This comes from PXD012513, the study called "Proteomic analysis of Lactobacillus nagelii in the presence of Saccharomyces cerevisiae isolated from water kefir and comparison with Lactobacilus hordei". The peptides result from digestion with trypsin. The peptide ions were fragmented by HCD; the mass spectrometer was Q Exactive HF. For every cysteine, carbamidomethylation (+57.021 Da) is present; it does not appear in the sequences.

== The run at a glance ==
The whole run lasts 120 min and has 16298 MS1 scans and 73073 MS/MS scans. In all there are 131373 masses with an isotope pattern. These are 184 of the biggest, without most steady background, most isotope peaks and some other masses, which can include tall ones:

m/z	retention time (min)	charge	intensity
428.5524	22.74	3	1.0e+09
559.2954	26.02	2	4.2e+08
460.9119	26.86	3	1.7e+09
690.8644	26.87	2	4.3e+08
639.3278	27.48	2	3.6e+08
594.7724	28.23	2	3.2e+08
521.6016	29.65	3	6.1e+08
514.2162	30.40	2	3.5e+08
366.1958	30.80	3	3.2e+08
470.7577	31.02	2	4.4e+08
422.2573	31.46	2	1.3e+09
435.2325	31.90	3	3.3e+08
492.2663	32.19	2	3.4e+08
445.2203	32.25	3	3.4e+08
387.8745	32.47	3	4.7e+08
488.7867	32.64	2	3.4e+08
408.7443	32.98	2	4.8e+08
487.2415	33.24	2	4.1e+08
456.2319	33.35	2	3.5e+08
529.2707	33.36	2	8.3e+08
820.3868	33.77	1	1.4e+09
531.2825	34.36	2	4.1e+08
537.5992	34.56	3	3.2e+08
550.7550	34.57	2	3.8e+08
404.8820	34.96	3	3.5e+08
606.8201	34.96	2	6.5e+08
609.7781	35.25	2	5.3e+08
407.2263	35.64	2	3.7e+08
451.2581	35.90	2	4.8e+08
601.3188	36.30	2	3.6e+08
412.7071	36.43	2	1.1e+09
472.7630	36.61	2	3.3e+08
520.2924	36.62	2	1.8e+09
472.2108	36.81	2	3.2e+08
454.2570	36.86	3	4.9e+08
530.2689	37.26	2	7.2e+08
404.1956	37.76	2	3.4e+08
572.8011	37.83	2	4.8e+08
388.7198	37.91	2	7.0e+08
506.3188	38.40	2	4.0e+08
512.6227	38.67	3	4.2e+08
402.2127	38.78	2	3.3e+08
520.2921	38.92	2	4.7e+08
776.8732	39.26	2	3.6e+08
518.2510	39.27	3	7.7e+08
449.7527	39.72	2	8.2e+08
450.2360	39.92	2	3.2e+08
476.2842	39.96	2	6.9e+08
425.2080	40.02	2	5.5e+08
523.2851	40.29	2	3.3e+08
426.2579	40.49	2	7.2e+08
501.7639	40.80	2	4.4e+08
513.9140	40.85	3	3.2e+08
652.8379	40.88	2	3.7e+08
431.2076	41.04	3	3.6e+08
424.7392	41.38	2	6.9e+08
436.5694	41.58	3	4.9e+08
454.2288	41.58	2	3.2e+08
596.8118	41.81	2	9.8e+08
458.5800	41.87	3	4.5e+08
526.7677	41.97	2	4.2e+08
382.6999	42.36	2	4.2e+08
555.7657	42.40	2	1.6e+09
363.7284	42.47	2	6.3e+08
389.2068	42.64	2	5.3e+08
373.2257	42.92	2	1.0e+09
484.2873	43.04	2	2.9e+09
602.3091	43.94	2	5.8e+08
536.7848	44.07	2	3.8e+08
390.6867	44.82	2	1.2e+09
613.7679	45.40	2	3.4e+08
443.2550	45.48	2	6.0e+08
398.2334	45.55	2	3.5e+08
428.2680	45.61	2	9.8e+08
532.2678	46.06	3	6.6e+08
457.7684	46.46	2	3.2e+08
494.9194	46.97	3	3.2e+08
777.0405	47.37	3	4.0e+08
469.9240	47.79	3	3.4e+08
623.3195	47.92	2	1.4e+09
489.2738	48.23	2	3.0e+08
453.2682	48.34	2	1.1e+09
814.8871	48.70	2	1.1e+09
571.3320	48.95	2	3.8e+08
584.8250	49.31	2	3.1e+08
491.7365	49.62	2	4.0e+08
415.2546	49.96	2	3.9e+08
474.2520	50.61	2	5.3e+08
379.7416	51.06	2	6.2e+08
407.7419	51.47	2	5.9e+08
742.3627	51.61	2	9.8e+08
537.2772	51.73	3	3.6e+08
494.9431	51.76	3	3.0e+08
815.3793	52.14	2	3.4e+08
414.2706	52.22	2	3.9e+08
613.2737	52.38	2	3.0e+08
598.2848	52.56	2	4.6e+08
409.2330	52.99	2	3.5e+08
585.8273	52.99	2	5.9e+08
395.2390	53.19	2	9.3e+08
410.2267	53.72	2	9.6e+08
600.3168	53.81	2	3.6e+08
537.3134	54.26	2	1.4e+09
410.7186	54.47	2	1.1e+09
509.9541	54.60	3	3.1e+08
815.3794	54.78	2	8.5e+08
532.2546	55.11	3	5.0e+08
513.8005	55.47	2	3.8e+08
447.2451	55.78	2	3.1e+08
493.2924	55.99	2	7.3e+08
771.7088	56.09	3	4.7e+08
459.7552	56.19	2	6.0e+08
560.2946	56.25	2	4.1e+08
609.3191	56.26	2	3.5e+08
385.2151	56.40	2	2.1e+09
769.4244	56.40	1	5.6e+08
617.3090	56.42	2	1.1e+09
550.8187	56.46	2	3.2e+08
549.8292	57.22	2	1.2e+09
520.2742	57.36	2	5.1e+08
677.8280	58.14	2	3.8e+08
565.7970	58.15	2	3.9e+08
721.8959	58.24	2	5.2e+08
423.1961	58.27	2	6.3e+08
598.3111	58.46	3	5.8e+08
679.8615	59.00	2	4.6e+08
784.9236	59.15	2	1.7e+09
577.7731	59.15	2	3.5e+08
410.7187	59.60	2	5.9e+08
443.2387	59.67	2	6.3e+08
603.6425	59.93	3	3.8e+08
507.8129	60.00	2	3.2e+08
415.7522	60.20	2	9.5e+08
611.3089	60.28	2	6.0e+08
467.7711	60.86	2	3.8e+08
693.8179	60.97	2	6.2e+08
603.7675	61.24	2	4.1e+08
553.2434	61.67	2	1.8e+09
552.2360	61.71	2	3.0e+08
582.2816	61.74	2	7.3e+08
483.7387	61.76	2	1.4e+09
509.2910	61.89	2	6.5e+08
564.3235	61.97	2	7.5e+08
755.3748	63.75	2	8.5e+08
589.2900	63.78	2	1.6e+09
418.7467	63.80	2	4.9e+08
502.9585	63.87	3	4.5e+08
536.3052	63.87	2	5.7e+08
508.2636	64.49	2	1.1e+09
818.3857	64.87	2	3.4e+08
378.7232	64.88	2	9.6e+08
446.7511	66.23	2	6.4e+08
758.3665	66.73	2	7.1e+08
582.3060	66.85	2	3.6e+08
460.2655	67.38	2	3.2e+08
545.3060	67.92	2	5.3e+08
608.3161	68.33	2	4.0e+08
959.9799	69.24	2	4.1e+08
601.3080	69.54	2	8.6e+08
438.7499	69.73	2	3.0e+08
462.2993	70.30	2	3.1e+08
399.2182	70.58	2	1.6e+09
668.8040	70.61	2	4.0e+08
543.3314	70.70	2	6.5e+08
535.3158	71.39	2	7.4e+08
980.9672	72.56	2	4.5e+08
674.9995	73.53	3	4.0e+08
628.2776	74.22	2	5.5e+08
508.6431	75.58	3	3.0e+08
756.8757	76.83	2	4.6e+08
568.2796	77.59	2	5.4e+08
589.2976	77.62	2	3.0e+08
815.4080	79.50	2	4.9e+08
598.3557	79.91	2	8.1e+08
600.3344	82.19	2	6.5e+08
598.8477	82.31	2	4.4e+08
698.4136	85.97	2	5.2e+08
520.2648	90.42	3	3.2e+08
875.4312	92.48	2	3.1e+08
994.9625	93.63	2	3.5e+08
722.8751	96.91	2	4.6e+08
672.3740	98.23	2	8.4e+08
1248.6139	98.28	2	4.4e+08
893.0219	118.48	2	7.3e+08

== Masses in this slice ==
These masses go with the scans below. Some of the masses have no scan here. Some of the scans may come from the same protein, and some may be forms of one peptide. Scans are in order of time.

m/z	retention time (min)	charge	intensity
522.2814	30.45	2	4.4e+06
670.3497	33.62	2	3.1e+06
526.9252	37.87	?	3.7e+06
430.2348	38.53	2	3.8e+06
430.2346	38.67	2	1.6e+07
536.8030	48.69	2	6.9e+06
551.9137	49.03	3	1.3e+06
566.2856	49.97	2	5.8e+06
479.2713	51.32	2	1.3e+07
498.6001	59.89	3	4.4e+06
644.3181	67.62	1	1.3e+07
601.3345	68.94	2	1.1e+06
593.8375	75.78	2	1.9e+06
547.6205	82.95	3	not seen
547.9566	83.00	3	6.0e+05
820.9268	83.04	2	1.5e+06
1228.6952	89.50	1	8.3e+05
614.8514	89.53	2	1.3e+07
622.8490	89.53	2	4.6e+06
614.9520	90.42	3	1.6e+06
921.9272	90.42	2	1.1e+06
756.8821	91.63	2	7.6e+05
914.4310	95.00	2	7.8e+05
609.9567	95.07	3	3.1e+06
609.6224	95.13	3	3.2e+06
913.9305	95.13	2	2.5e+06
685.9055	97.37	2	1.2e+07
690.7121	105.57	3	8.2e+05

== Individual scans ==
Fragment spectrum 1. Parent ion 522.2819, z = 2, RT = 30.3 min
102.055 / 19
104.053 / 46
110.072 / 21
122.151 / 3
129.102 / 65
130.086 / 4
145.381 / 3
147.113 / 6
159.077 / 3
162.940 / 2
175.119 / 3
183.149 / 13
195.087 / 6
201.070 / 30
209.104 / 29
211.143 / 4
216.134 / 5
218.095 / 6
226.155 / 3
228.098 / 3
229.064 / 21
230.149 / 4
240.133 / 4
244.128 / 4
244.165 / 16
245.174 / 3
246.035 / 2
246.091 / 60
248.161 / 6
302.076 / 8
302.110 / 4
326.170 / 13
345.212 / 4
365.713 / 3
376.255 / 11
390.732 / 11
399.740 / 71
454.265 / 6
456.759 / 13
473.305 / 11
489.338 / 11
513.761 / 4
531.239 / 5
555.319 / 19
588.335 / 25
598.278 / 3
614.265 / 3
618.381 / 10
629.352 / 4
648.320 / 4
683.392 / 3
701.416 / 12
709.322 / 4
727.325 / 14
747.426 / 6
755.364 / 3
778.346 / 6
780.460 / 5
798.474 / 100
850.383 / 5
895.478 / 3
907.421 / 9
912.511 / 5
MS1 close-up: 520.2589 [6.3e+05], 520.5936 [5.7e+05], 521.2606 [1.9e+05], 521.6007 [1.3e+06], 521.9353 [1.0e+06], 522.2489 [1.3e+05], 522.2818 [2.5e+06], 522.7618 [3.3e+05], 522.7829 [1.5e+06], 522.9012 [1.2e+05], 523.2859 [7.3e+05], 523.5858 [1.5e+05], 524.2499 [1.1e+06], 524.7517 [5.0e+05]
Matched peaks: 104.053 is M immonium | 129.102 is y1-H2O | 130.086 is y1-NH3 | 147.113 is y1 | 183.149 is int(PI-CO) | 211.143 is int(PI) | 216.134 is int(DK-CO) | 218.095 is a2 | 226.155 is y2-H2O | 229.064 is b2-NH3 | 230.149 is int(KT) | 244.128 is int(DK) | 244.165 is y2 | 246.091 is b2 | 326.170 is int(PID) | 345.212 is y3 | 390.732 is y7-H2O++ | 399.740 is y7++ | 454.265 is int(PIDK) | 456.759 is y8++ | 473.305 is y4 | 513.761 is parent-NH3++ | 588.335 is y5 | 701.416 is y6 | 780.460 is y7-H2O | 798.474 is y7 | 895.478 is y8-NH3 | 912.511 is y8
Best candidate: MNPIDKTPK
Probability correct: 99%
Another precursor seems to contribute: EGVSKDEAEEIKTK [z=3] - 248.161 is y2 | 376.255 is y3 | 489.338 is y4 | 618.381 is y5 | 747.426 is y6

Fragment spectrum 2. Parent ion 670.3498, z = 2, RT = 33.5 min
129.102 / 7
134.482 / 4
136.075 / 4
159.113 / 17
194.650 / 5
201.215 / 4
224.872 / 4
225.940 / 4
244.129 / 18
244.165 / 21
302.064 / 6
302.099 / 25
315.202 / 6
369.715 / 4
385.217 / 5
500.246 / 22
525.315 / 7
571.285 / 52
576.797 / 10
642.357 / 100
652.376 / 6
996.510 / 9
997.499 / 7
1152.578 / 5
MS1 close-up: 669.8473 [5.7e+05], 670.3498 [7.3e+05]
Matched peaks: 129.102 is y1-H2O | 136.075 is Y immonium | 159.113 is a2 | 244.129 is b3 | 244.165 is y2 | 576.797 is y11++ | 1152.578 is y11
Best candidate: SVGVSDKTASYPK at M+1
Probability correct: 90%

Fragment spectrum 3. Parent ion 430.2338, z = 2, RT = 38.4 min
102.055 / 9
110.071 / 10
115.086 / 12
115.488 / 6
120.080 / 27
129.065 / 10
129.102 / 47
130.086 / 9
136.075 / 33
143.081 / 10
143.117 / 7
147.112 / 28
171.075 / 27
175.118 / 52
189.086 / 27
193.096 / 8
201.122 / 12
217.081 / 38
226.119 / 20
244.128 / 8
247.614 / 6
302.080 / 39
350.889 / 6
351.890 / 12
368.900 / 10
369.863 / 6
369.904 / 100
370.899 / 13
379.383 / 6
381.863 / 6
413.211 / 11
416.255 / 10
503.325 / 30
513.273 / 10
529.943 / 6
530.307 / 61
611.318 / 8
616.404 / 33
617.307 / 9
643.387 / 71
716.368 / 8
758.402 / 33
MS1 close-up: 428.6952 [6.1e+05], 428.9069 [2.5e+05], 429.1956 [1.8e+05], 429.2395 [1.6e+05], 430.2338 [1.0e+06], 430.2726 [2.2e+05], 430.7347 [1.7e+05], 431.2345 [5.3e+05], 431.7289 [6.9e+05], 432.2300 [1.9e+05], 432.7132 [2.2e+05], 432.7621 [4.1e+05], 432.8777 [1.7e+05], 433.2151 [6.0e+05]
Matched peaks: 175.118 is y1 | 189.086 is a2 | 217.081 is b2 | 416.255 is y3 | 513.273 is y4-NH3 | 530.307 is y4 | 643.387 is y5 | 758.402 is y6
Best candidate: TDLNQIR
Probability correct: 99%

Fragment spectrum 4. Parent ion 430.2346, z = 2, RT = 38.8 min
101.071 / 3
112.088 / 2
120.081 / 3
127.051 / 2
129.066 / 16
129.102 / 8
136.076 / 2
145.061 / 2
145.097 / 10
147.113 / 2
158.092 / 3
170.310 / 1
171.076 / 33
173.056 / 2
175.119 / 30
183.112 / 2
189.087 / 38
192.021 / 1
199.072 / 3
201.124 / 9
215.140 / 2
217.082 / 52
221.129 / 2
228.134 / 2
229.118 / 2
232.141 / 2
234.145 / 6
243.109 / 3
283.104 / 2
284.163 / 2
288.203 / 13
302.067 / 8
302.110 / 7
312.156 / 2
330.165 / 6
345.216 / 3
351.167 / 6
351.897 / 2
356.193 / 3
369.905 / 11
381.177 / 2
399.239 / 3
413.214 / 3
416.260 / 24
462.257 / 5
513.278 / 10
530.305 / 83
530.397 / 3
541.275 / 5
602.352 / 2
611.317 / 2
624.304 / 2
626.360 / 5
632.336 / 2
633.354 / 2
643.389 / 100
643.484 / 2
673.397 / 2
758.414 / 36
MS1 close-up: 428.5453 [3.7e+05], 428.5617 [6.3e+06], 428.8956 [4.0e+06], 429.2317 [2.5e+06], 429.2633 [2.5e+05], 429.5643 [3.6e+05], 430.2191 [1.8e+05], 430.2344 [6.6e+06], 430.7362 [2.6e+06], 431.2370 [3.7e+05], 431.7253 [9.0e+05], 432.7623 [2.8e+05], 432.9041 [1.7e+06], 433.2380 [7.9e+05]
The same precursor as scan 3 and at about the same time. The peaks in common include that scan's b2, y1, y3, y4, y5 and y6.
Matched peaks: 101.071 is Q immonium | 112.088 is R-NH3 immonium | 158.092 is y1-NH3 | 175.119 is y1 | 189.087 is a2 | 199.072 is b2-H2O | 201.124 is int(DL-CO) | 217.082 is b2 | 228.134 is int(LN) | 229.118 is int(DL) | 243.109 is int(NQ) | 288.203 is y2 | 312.156 is b3-H2O | 330.165 is b3 | 356.193 is int(LNQ) | 399.239 is y3-NH3 | 416.260 is y3 | 513.278 is y4-NH3 | 530.305 is y4 | 626.360 is y5-NH3 | 643.389 is y5 | 758.414 is y6
Best candidate: TDLNQIR
Probability correct: 99%

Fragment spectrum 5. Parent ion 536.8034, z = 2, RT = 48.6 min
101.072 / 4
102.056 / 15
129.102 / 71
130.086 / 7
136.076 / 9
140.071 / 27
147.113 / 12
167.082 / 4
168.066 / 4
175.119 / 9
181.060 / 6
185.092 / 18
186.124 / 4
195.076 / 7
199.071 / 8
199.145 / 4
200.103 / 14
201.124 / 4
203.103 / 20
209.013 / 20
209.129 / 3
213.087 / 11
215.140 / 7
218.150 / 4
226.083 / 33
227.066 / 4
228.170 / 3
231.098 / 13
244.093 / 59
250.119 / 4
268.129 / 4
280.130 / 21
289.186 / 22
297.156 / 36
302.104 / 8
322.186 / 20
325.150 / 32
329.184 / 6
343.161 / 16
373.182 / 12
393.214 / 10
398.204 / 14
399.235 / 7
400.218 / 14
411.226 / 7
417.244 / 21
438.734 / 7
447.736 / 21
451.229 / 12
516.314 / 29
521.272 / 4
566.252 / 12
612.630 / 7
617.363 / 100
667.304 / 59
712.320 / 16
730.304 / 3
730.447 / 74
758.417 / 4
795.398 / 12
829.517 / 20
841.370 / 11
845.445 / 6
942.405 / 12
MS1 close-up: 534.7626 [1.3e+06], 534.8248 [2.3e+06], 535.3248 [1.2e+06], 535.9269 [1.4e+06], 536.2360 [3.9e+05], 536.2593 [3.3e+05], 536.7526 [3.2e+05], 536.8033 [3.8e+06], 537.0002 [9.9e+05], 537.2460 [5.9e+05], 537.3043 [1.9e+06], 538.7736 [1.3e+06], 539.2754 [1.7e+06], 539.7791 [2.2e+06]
Matched peaks: 101.072 is Q immonium | 102.056 is a1 | 129.102 is y1-H2O | 130.086 is y1-NH3 | 147.113 is y1 | 200.103 is int(QA) | 201.124 is y2-NH3 | 215.140 is int(LT) | 218.150 is y2 | 226.083 is b2-H2O | 227.066 is b2-NH3 | 244.093 is b2 | 289.186 is y3 | 325.150 is b3-H2O | 329.184 is int(TVQ) | 343.161 is b3 | 399.235 is y4-H2O | 400.218 is y4-NH3 | 417.244 is y4 | 516.314 is y5 | 617.363 is y6 | 730.447 is y7 | 829.517 is y8
Best candidate: ENVLTVQAAK
Probability correct: 99%

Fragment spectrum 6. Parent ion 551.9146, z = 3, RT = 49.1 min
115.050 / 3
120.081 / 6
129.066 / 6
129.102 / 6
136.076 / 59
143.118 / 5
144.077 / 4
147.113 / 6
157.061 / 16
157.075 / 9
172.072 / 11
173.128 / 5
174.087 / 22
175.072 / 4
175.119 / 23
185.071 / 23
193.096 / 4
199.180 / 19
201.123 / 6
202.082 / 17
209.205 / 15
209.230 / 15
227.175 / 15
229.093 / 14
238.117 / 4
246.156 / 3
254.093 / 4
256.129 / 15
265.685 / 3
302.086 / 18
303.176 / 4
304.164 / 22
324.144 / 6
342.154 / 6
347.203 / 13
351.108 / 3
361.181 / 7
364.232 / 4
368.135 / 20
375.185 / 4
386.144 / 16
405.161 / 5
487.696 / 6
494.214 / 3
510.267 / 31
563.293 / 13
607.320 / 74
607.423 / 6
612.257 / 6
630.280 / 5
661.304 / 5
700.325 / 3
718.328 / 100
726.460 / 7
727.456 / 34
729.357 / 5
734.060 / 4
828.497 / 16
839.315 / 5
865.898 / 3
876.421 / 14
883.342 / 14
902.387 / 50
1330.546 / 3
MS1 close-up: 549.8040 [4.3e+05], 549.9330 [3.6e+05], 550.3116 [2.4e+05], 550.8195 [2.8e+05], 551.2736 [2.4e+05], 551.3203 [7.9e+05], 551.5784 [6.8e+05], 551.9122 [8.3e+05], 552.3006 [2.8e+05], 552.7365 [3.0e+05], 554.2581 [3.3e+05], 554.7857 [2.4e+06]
Matched peaks: -
Best candidate: no peptide assigned

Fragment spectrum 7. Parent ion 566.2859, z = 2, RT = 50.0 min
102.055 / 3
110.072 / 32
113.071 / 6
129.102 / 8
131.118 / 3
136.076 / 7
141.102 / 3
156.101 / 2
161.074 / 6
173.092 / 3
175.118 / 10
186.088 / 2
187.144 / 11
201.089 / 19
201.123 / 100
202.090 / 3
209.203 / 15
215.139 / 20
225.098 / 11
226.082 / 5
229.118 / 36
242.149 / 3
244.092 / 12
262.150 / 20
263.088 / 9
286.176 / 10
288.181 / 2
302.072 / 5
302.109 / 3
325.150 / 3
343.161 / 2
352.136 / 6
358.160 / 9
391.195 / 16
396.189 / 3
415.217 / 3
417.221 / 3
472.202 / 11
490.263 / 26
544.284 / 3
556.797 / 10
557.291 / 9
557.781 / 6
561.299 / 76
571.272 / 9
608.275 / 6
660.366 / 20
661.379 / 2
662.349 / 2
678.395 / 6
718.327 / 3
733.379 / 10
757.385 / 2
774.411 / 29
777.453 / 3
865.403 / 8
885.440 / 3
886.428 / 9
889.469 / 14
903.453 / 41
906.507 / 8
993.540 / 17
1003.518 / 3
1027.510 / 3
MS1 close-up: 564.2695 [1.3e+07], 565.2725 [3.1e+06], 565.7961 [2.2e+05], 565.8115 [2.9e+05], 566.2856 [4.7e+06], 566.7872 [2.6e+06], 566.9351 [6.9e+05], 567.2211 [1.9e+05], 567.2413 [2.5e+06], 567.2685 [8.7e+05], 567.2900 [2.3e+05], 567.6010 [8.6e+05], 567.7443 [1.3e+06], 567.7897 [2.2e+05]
Matched peaks: 102.055 is E immonium | 175.118 is y1 | 201.123 is a2 | 226.082 is int(EN-H2O) | 229.118 is b2 | 244.092 is int(EN) | 262.150 is y2 | 325.150 is int(ENV-H2O) | 343.161 is int(ENV) | 358.160 is b3 | 391.195 is y3 | 472.202 is b4 | 490.263 is y4 | 561.299 is y5 | 571.272 is b5 | 660.366 is y6 | 757.385 is y7-NH3 | 774.411 is y7 | 885.440 is y8-H2O | 886.428 is y8-NH3 | 903.453 is y8
Best candidate: DIENVAVESR
Probability correct: 99%

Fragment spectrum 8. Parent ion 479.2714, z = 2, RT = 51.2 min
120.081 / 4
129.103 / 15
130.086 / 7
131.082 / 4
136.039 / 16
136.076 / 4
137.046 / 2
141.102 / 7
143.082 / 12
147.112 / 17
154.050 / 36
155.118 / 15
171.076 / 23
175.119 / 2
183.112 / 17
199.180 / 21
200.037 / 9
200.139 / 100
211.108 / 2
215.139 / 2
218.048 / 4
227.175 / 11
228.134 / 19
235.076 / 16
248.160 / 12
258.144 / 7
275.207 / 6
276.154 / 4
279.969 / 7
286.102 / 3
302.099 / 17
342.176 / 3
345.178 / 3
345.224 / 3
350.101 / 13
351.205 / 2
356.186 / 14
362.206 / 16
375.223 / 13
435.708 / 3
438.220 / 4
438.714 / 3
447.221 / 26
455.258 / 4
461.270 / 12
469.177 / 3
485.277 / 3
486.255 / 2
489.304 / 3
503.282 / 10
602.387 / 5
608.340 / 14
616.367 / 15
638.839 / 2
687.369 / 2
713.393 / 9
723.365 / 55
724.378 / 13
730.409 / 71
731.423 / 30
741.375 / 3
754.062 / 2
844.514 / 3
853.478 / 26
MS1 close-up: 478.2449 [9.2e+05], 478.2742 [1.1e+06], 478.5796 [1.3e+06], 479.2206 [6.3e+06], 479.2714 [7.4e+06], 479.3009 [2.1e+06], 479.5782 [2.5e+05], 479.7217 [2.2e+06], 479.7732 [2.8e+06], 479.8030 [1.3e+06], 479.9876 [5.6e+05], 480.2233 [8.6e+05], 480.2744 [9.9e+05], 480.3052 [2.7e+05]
Matched peaks: 129.103 is y1-H2O | 130.086 is y1-NH3 | 147.112 is y1 | 200.139 is a2 | 211.108 is b2-NH3 | 228.134 is b2 | 258.144 is y2-H2O | 276.154 is y2 | 342.176 is b3 | 375.223 is y3 | 455.258 is b4 | 485.277 is y4-H2O | 486.255 is y4-NH3 | 503.282 is y4 | 616.367 is y5 | 730.409 is y6
Best candidate: NINLQVEK
Probability correct: 99%
Another precursor seems to contribute: SM(ox)DFVNTK [z=2] - 235.076 is b2 | 248.160 is y2 | 350.101 is b3 | 461.270 is y4 | 608.340 is y5 | 723.365 is y6

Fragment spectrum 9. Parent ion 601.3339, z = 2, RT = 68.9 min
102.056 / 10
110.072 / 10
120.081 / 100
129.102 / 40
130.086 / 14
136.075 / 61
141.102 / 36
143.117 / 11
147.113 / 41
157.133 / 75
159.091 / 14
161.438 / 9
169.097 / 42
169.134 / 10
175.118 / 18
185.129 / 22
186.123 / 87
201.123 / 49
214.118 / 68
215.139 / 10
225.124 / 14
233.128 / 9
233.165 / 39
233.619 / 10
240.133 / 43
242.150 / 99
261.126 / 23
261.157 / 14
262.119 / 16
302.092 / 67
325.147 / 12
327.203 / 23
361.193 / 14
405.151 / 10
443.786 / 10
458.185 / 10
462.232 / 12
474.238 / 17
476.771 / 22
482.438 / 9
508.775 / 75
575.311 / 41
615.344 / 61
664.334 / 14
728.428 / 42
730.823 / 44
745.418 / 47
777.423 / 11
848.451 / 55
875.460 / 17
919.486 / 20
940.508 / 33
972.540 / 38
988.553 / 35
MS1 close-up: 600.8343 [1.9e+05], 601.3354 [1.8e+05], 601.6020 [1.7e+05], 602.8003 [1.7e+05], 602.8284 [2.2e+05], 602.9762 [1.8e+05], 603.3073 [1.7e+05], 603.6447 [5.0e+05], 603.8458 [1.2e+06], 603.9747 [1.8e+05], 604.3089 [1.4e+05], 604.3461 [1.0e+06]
Matched peaks: 129.102 is y1-H2O | 130.086 is y1-NH3 | 147.113 is y1 | 186.123 is a2 | 214.118 is b2 | 327.203 is b3 | 474.238 is b4 | 615.344 is y7 | 728.428 is y8 | 875.460 is y9 | 988.553 is y10
Best candidate: NVLM(ox)IGPTGVGK
Probability correct: 90%
Another precursor seems to contribute: EVGGLAVIGTER [z=2] - 175.118 is y1 | 462.232 is y4 | 575.311 is y5 | 745.418 is y7 | 972.540 is y10

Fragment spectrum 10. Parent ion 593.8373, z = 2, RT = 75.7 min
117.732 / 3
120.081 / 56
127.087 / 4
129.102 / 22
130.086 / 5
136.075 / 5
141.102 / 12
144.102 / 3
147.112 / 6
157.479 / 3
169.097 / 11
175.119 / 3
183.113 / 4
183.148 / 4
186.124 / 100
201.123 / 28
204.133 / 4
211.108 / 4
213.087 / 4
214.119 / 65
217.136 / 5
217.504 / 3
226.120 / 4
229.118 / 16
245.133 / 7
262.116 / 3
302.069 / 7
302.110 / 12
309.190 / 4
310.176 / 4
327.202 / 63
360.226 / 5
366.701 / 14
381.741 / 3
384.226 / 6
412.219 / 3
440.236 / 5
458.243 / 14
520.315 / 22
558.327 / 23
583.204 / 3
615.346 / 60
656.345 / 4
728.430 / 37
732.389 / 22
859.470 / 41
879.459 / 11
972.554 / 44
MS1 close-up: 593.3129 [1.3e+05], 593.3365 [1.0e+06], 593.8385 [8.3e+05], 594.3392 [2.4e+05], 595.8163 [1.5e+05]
Matched peaks: 129.102 is y1-H2O | 130.086 is y1-NH3 | 147.112 is y1 | 186.124 is a2 | 204.133 is y2 | 214.119 is b2 | 217.136 is int(LM-CO) | 245.133 is int(LM) | 309.190 is b3-H2O | 310.176 is b3-NH3 | 327.202 is b3 | 360.226 is y4 | 412.219 is int(PTGVG) | 440.236 is b4-H2O | 458.243 is b4 | 558.327 is y6 | 615.346 is y7 | 728.430 is y8 | 859.470 is y9 | 972.554 is y10
Best candidate: NVLMIGPTGVGK at M+1
Probability correct: 99%

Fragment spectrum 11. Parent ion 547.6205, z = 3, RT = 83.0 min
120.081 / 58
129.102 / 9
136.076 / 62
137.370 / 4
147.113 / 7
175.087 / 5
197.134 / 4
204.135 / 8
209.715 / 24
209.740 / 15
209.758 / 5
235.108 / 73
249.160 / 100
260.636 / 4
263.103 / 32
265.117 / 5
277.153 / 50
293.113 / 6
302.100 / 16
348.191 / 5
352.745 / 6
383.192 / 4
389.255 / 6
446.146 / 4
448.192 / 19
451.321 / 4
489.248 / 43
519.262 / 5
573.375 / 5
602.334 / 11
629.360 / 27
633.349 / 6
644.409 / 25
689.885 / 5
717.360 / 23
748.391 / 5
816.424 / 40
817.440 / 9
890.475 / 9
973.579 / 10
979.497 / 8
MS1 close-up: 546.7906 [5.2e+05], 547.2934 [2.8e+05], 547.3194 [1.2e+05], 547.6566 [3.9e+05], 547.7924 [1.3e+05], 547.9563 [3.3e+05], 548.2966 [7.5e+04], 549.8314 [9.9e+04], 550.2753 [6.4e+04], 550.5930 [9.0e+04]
Matched peaks: 120.081 is F immonium | 129.102 is y1-H2O | 136.076 is Y immonium | 147.113 is y1 | 235.108 is a2 | 263.103 is b2 | 348.191 is a3 | 389.255 is y3 | 573.375 is y5 | 633.349 is y11++ | 644.409 is y6 | 689.885 is y12++ | 973.579 is y9
Best candidate: DFLYETDIAAINKK
Probability correct: 99%
Another precursor seems to contribute: IYVDLPGMGK [z=2] - 204.135 is y2 | 277.153 is b2 | 489.248 is y5 | 602.334 is y6 | 717.360 is y7 | 979.497 is y9

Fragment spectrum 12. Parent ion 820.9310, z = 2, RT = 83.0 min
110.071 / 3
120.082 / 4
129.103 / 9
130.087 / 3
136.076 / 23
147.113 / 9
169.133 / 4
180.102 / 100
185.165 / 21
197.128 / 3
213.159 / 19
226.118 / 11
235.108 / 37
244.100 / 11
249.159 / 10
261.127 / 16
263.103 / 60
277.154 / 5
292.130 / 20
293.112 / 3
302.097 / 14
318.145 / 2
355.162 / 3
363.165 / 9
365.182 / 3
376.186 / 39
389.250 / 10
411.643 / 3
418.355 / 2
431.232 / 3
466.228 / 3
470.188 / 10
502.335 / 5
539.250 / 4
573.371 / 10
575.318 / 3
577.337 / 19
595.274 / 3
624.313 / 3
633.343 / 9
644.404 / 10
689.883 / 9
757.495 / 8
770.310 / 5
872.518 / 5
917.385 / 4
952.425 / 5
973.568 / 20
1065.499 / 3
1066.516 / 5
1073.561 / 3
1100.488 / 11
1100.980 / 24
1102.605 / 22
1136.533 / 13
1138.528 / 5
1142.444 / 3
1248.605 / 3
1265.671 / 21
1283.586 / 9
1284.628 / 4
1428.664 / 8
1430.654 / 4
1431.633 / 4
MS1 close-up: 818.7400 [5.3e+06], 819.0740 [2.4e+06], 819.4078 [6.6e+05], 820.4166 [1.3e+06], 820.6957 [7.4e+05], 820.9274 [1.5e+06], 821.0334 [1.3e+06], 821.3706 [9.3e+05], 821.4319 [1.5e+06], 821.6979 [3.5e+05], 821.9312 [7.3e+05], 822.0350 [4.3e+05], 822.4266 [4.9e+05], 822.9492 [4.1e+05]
Same neutral mass as scan 11, in a different charge state and at about the same time. Shared peaks include that scan's b2, y1, y3, y5, y6, y9, y11++ and y12++.
Matched peaks: 120.082 is F immonium | 129.103 is y1-H2O | 130.087 is y1-NH3 | 136.076 is Y immonium | 147.113 is y1 | 235.108 is a2 | 249.159 is int(LY-CO) | 263.103 is b2 | 277.154 is int(LY) | 293.112 is int(YE) | 376.186 is b3 | 389.250 is y3 | 502.335 is y4 | 539.250 is b4 | 573.371 is y5 | 633.343 is y11++ | 644.404 is y6 | 689.883 is y12++ | 757.495 is y7 | 872.518 is y8 | 973.568 is y9 | 1102.605 is y10 | 1265.671 is y11
Best candidate: DFLYETDIAAINKK
Probability correct: 99%

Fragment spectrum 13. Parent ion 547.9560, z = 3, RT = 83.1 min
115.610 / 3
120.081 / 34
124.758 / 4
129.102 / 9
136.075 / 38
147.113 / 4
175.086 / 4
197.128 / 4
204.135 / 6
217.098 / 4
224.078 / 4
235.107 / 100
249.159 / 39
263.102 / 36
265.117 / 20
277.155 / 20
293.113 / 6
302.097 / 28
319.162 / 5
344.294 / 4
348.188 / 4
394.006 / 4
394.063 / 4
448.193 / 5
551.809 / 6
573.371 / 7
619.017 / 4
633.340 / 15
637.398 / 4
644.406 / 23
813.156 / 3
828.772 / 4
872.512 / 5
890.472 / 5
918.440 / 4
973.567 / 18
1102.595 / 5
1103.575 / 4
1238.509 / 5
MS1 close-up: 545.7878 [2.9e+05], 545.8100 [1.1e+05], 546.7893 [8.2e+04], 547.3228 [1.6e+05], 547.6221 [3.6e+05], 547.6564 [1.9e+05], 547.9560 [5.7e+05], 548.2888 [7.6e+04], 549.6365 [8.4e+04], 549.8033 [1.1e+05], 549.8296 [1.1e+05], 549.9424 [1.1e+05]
Matched peaks: 120.081 is F immonium | 129.102 is y1-H2O | 136.075 is Y immonium | 147.113 is y1 | 235.107 is a2 | 249.159 is int(LY-CO) | 263.102 is b2 | 265.117 is int(YE-CO) | 277.155 is int(LY) | 293.113 is int(YE) | 348.188 is a3 | 551.809 is y10++ | 573.371 is y5 | 633.340 is y11++ | 644.406 is y6 | 872.512 is y8 | 973.567 is y9
Best candidate: DFLYETDIAAINKK at M+1
Probability correct: 99%

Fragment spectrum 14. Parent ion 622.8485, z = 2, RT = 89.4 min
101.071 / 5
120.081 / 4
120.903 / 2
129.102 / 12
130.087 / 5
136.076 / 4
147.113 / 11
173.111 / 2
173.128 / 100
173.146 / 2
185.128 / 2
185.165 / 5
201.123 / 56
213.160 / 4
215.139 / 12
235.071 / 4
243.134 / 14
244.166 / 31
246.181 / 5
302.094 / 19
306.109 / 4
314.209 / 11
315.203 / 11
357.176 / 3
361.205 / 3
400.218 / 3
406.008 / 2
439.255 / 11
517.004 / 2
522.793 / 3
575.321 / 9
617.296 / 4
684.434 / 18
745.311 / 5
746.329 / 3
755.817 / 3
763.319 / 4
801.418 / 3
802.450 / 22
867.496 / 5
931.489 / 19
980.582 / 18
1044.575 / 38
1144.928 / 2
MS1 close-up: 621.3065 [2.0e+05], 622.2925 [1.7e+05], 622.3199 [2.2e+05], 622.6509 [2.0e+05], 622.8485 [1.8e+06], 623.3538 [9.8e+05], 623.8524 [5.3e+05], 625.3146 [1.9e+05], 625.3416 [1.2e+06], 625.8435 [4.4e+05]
Matched peaks: 129.102 is y1-H2O | 130.087 is y1-NH3 | 147.113 is y1 | 173.128 is a2 | 185.128 is int(LA) | 185.165 is int(VL-CO) | 201.123 is b2 | 213.160 is int(VL) | 215.139 is int(LE-CO) | 243.134 is int(LE) | 244.166 is y2 | 314.209 is b3 | 315.203 is y3 | 357.176 is int(LEN) | 522.793 is y9++ | 575.321 is y5 | 802.450 is y7 | 867.496 is y8-CH4SO | 931.489 is y8 | 980.582 is y9-CH4SO | 1044.575 is y9
Best candidate: TVLENIM(ox)LAPK
Probability correct: 99%

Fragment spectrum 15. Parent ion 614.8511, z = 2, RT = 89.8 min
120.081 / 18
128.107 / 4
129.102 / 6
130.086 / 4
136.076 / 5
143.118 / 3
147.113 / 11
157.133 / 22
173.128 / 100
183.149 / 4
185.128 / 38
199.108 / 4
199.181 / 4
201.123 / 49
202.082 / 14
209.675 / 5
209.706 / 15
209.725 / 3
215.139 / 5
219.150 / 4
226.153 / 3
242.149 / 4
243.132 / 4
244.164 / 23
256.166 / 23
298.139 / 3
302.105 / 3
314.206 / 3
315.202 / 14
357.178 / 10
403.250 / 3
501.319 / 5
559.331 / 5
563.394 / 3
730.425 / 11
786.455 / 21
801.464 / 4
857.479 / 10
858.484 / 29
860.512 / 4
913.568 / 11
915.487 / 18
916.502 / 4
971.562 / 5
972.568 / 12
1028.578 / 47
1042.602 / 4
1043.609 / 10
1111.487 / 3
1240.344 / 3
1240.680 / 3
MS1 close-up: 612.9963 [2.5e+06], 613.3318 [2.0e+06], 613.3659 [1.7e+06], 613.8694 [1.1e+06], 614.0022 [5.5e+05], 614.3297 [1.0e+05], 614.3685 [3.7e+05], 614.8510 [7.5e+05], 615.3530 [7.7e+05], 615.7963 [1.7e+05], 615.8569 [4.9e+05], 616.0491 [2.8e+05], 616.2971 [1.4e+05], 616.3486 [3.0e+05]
Relative to scan 14, this peptide measures about 15.99 Da lighter. The peaks in common include scan 14's b2, b3, y1, y2 and y3. Moved by the same mass: that scan's y5 to 559.331, y7 to 786.455, y8 to 915.487, y9 to 1028.578.
Matched peaks: 129.102 is y1-H2O | 130.086 is y1-NH3 | 147.113 is y1 | 157.133 is int(LA-CO) | 173.128 is a2 | 185.128 is int(LA) | 201.123 is b2 | 215.139 is int(LE-CO) | 226.153 is y2-H2O | 243.132 is int(LE) | 244.164 is y2 | 314.206 is b3 | 315.202 is y3 | 357.178 is int(LEN) | 559.331 is y5 | 786.455 is y7 | 915.487 is y8 | 1028.578 is y9
Best candidate: TVLENIMLAPK
Probability correct: 99%

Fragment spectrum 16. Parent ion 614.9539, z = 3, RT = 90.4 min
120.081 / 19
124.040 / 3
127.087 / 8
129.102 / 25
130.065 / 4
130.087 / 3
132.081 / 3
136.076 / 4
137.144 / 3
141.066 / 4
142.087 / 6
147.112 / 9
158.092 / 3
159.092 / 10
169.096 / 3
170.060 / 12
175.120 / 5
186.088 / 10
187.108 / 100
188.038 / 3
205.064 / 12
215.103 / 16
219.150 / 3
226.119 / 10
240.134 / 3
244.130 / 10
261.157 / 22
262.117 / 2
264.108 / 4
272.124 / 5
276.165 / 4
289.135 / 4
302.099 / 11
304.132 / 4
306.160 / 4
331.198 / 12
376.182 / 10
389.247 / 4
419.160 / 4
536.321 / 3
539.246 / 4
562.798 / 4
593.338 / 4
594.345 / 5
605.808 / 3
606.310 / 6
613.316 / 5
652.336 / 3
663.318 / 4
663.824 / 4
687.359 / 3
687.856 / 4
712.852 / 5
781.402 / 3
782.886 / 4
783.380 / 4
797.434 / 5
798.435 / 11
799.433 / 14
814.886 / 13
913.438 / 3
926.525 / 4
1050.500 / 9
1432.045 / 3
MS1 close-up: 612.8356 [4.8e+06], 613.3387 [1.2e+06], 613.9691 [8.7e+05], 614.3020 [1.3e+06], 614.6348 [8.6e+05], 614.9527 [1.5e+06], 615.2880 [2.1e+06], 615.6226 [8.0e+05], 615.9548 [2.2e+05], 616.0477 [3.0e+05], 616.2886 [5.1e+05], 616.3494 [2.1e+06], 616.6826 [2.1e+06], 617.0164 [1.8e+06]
Matched peaks: 120.081 is F immonium | 129.102 is y1-H2O | 130.087 is y1-NH3 | 136.076 is Y immonium | 147.112 is y1 | 187.108 is a2 | 205.064 is int(GM(ox)) | 215.103 is b2 | 244.130 is a3 | 261.157 is y2 | 262.117 is int(FN) | 272.124 is b3 | 304.132 is int(VGM(ox)) | 376.182 is y3 | 419.160 is b4 | 539.246 is y4 | 652.336 is y5 | 663.318 is y10++ | 663.824 is y10++ isotope | 712.852 is y11++ | 782.886 is y13-CH4SO++ | 814.886 is y13++ | 913.438 is y7 | 1050.500 is y8
Best candidate: DVGM(ox)VFQHFNLYDNK
Probability correct: 99%

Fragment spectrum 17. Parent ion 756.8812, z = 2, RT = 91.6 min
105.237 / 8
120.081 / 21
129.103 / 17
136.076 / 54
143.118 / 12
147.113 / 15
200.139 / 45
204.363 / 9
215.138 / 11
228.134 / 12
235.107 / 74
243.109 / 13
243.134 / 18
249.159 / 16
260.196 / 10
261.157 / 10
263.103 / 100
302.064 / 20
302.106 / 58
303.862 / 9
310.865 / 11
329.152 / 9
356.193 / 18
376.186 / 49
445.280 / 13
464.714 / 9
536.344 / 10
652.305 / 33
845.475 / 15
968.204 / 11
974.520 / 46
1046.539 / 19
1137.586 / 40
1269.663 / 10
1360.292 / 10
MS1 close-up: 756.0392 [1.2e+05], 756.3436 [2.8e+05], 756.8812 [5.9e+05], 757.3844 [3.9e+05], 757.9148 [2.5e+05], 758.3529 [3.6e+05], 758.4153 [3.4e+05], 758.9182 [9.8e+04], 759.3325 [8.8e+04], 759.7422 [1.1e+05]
Relative to scan 11, this peptide measures about 128.09 Da lighter. The peaks in common include scan 11's b2 and y1. Moved by the same mass: scan 11's y3 to 261.157 (y2 here), y5 to 445.280 (y4 here), y9 to 845.475 (y8 here).
Matched peaks: 120.081 is F immonium | 129.103 is y1-H2O | 136.076 is Y immonium | 147.113 is y1 | 200.139 is int(IN-CO) | 228.134 is int(IN) | 235.107 is a2 | 261.157 is y2 | 263.103 is b2 | 376.186 is b3 | 445.280 is y4 | 845.475 is y8 | 974.520 is y9 | 1137.586 is y10
Best candidate: DFLYETDIAAINK
Probability correct: 99%

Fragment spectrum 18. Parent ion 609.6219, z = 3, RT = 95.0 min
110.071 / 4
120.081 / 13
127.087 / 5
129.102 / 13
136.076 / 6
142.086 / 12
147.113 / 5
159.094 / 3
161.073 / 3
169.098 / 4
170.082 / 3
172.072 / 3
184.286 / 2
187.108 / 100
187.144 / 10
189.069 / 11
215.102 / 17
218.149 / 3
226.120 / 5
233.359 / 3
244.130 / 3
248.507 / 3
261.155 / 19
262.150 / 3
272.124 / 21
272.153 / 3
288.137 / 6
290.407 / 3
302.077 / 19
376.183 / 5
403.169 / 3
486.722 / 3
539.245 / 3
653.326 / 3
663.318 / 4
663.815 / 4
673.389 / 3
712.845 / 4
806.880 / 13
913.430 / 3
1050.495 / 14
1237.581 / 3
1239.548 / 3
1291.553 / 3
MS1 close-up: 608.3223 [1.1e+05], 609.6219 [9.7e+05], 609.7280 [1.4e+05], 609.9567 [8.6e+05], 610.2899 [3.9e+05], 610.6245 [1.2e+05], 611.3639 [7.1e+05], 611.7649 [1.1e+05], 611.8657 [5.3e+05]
Against scan 16, the neutral mass is about 16.00 Da lighter. Recurring here: that scan's y1, y2, y3, y4, y7, y8, y10++ and y11++. Shifted by that mass, divided by the ion's charge: scan 16's b4 to 403.169, y13++ to 806.880.
Matched peaks: 110.071 is H immonium | 120.081 is F immonium | 129.102 is y1-H2O | 136.076 is Y immonium | 147.113 is y1 | 161.073 is int(GM-CO) | 187.108 is a2 | 189.069 is int(GM) | 215.102 is b2 | 244.130 is a3 | 261.155 is y2 | 272.124 is b3 | 288.137 is int(VGM) | 376.183 is y3 | 403.169 is b4 | 539.245 is y4 | 663.318 is y10++ | 663.815 is y10++ isotope | 712.845 is y11++ | 806.880 is y13++ | 913.430 is y7 | 1050.495 is y8
Best candidate: DVGMVFQHFNLYDNK
Probability correct: 99%

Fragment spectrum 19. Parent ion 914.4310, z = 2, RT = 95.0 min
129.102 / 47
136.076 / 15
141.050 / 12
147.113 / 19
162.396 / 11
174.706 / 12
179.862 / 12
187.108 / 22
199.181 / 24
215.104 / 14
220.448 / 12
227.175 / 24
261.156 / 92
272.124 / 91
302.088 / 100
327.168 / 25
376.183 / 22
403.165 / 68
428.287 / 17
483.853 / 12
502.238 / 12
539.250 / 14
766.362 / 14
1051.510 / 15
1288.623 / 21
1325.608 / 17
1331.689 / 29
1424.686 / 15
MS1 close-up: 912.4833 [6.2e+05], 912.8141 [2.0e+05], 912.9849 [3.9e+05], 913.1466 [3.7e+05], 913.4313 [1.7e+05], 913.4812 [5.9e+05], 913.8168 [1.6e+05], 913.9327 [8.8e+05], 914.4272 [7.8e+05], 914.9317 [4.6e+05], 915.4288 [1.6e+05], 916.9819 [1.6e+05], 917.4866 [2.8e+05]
Matched peaks: 129.102 is y1-H2O | 136.076 is Y immonium | 147.113 is y1 | 187.108 is a2 | 215.104 is b2 | 261.156 is y2 | 272.124 is b3 | 376.183 is y3 | 403.165 is b4 | 502.238 is b5 | 539.250 is y4 | 766.362 is y6 | 1288.623 is b11 | 1325.608 is y10 | 1424.686 is y11
Best candidate: DVGMVFQHFNLYDNK at M+1
Probability correct: 99%

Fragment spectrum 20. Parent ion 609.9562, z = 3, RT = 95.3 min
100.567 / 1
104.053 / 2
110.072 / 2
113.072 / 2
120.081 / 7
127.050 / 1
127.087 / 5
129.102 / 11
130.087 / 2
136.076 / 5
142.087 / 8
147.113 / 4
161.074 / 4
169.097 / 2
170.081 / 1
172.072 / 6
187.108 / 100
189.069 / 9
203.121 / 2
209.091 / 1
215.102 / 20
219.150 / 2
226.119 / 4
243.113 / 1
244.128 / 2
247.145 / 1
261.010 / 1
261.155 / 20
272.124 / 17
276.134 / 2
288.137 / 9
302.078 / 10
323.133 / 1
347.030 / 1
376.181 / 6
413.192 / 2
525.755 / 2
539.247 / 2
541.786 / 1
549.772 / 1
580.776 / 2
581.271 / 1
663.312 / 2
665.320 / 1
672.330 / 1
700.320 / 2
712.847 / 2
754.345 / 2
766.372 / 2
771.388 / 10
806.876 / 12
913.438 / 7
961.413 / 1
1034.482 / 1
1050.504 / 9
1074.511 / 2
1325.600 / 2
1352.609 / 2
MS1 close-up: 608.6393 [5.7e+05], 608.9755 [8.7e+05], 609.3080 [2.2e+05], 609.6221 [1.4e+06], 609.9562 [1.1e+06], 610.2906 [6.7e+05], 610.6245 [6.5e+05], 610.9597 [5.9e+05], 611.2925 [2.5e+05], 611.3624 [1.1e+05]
Matched peaks: 104.053 is M immonium | 110.072 is H immonium | 120.081 is F immonium | 129.102 is y1-H2O | 130.087 is y1-NH3 | 136.076 is Y immonium | 147.113 is y1 | 161.074 is int(GM-CO) | 187.108 is a2 | 189.069 is int(GM) | 215.102 is b2 | 219.150 is int(VF-CO) | 244.128 is a3 | 247.145 is int(VF) | 261.155 is y2 | 272.124 is b3 | 276.134 is int(FQ) | 288.137 is int(VGM) | 376.181 is y3 | 413.192 is int(FQH) | 525.755 is y8++ | 539.247 is y4 | 580.776 is y9-H2O++ | 581.271 is y9-NH3++ | 663.312 is y10++ | 712.847 is y11++ | 766.372 is y6 | 806.876 is y13++ | 913.438 is y7 | 1050.504 is y8
Best candidate: DVGMVFQHFNLYDNK at M+1
Probability correct: 99%

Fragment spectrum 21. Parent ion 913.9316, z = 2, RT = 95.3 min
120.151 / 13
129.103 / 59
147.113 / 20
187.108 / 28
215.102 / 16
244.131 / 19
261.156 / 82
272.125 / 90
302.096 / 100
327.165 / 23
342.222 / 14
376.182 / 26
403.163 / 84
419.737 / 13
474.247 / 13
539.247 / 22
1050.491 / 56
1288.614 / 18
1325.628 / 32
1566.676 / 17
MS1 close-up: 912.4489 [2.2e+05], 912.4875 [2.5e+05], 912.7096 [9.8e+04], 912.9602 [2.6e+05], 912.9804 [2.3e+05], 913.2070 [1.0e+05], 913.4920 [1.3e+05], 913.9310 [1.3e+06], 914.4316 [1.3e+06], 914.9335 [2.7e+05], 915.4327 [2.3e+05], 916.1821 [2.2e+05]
The same neutral mass as scan 18, in a different charge state and at about the same time. Recurring here: that scan's b2, b3, b4, y1, y2, y3, y4 and y8.
Matched peaks: 129.103 is y1-H2O | 147.113 is y1 | 187.108 is a2 | 215.102 is b2 | 244.131 is a3 | 261.156 is y2 | 272.125 is b3 | 376.182 is y3 | 403.163 is b4 | 539.247 is y4 | 1050.491 is y8 | 1288.614 is b11 | 1325.628 is y10
Best candidate: DVGMVFQHFNLYDNK
Probability correct: 99%

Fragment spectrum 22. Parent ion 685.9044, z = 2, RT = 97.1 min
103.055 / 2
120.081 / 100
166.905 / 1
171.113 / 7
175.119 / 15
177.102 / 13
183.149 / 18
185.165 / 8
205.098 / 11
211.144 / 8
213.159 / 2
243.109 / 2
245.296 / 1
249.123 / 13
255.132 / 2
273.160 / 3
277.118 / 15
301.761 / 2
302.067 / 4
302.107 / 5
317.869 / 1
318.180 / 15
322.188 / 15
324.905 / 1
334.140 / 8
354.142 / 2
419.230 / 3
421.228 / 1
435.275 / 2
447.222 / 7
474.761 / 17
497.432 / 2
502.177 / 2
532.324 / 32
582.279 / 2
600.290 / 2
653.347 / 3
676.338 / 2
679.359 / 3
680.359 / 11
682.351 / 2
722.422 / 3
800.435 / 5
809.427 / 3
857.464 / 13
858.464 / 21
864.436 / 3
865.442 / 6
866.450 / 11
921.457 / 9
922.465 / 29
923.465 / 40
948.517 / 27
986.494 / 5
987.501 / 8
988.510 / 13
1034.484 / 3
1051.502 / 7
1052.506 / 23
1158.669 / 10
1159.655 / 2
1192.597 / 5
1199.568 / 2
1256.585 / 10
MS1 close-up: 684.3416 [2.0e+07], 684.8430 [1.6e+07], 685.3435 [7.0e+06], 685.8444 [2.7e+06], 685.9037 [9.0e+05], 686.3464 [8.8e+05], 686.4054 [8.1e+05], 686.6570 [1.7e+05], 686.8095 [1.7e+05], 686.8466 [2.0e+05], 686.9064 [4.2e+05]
Matched peaks: 120.081 is F immonium | 171.113 is b2 | 175.119 is y1 | 322.188 is y2 | 435.275 is y3 | 532.324 is y4
Best candidate: LGIAEELIPLFR
Probability correct: 90%

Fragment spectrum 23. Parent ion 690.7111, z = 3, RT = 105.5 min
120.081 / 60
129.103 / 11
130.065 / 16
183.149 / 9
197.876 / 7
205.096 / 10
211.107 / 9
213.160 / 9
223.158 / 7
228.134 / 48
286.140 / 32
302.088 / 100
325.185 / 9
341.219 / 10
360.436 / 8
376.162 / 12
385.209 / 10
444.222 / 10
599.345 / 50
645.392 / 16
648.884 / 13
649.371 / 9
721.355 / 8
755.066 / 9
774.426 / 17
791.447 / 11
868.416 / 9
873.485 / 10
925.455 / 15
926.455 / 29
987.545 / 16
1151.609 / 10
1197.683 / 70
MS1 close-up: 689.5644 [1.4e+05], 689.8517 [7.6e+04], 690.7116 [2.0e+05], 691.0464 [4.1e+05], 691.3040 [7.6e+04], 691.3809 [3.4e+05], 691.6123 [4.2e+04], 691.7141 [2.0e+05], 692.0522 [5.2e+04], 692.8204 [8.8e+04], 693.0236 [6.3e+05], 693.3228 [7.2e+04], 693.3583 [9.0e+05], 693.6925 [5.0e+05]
Matched peaks: 120.081 is F immonium | 129.103 is y1-H2O | 205.096 is b2 | 213.160 is int(LV) | 228.134 is int(NL) | 286.140 is int(LDG) | 325.185 is int(PLN) | 376.162 is b4 | 385.209 is int(DGLV) | 599.345 is y11++ | 645.392 is y6 | 648.884 is y12++ | 791.447 is y15++ | 987.545 is y9 | 1197.683 is y11
Best candidate: FGGNLDGLVPLNVEAALKDK
Probability correct: 90%

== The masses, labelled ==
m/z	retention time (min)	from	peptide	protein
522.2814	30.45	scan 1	MNPIDKTPK	HslU--HslV peptidase ATPase subunit (A0A3S6QYH5)
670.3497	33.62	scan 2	SVGVSDKTASYPK at M+1	Amino acid ABC transporter ATP-binding protein (A0A3S6QLX0)
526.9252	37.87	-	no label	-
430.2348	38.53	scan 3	TDLNQIR	Amino acid ABC transporter ATP-binding protein (A0A3S6QLX0)
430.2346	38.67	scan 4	TDLNQIR	Amino acid ABC transporter ATP-binding protein (A0A3S6QLX0)
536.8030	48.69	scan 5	ENVLTVQAAK	coaD
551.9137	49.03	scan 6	no label	-
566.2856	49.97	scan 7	DIENVAVESR	coaD
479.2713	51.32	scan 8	NINLQVEK	Amino acid ABC transporter ATP-binding protein (A0A3S6QLX0)
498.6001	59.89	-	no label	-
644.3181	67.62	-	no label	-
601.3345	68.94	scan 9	NVLM(ox)IGPTGVGK	HslU--HslV peptidase ATPase subunit (A0A3S6QYH5)
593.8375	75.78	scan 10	NVLMIGPTGVGK at M+1	HslU--HslV peptidase ATPase subunit (A0A3S6QYH5)
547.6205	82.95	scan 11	DFLYETDIAAINKK	coaD
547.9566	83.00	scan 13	DFLYETDIAAINKK at M+1	coaD
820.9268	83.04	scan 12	DFLYETDIAAINKK	coaD
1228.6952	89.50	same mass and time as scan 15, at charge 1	TVLENIMLAPK	Amino acid ABC transporter ATP-binding protein (A0A3S6QLX0)
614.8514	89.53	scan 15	TVLENIMLAPK	Amino acid ABC transporter ATP-binding protein (A0A3S6QLX0)
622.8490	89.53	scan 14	TVLENIM(ox)LAPK	Amino acid ABC transporter ATP-binding protein (A0A3S6QLX0)
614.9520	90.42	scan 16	DVGM(ox)VFQHFNLYDNK	Amino acid ABC transporter ATP-binding protein (A0A3S6QLX0)
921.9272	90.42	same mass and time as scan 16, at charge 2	DVGM(ox)VFQHFNLYDNK	Amino acid ABC transporter ATP-binding protein (A0A3S6QLX0)
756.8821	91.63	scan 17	DFLYETDIAAINK	coaD
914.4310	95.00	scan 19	DVGMVFQHFNLYDNK at M+1	Amino acid ABC transporter ATP-binding protein (A0A3S6QLX0)
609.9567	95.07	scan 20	DVGMVFQHFNLYDNK at M+1	Amino acid ABC transporter ATP-binding protein (A0A3S6QLX0)
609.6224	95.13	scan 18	DVGMVFQHFNLYDNK	Amino acid ABC transporter ATP-binding protein (A0A3S6QLX0)
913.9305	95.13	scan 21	DVGMVFQHFNLYDNK	Amino acid ABC transporter ATP-binding protein (A0A3S6QLX0)
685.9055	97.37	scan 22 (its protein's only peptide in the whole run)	LGIAEELIPLFR	HFA1 (rests on one peptide)
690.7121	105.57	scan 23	FGGNLDGLVPLNVEAALKDK	coaD

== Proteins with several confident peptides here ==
- Scans 1, 9 and 10: 2 peptides of HslU--HslV peptidase ATPase subunit (BSQ50_06130, A0A3S6QYH5, Liquorilactobacillus nagelii). These scans cover residues 1-9 and 54-65 of its 472 residues.
- Scans 2, 3, 4, 8, 14, 15, 16, 18, 19, 20 and 21: 5 peptides of Amino acid ABC transporter ATP-binding protein (BSQ49_01035, A0A3S6QLX0, Liquorilactobacillus hordei). These scans cover residues 21-28, 72-78, 80-105 and 125-137 of its 244 residues.
- Scans 5, 7, 11, 12, 13, 17 and 23: 5 peptides of Phosphopantetheine adenylyltransferase (coaD, A0A3Q8C9T2, Liquorilactobacillus hordei). These scans cover residues 59-78, 94-107 and 137-156 of its 158 residues.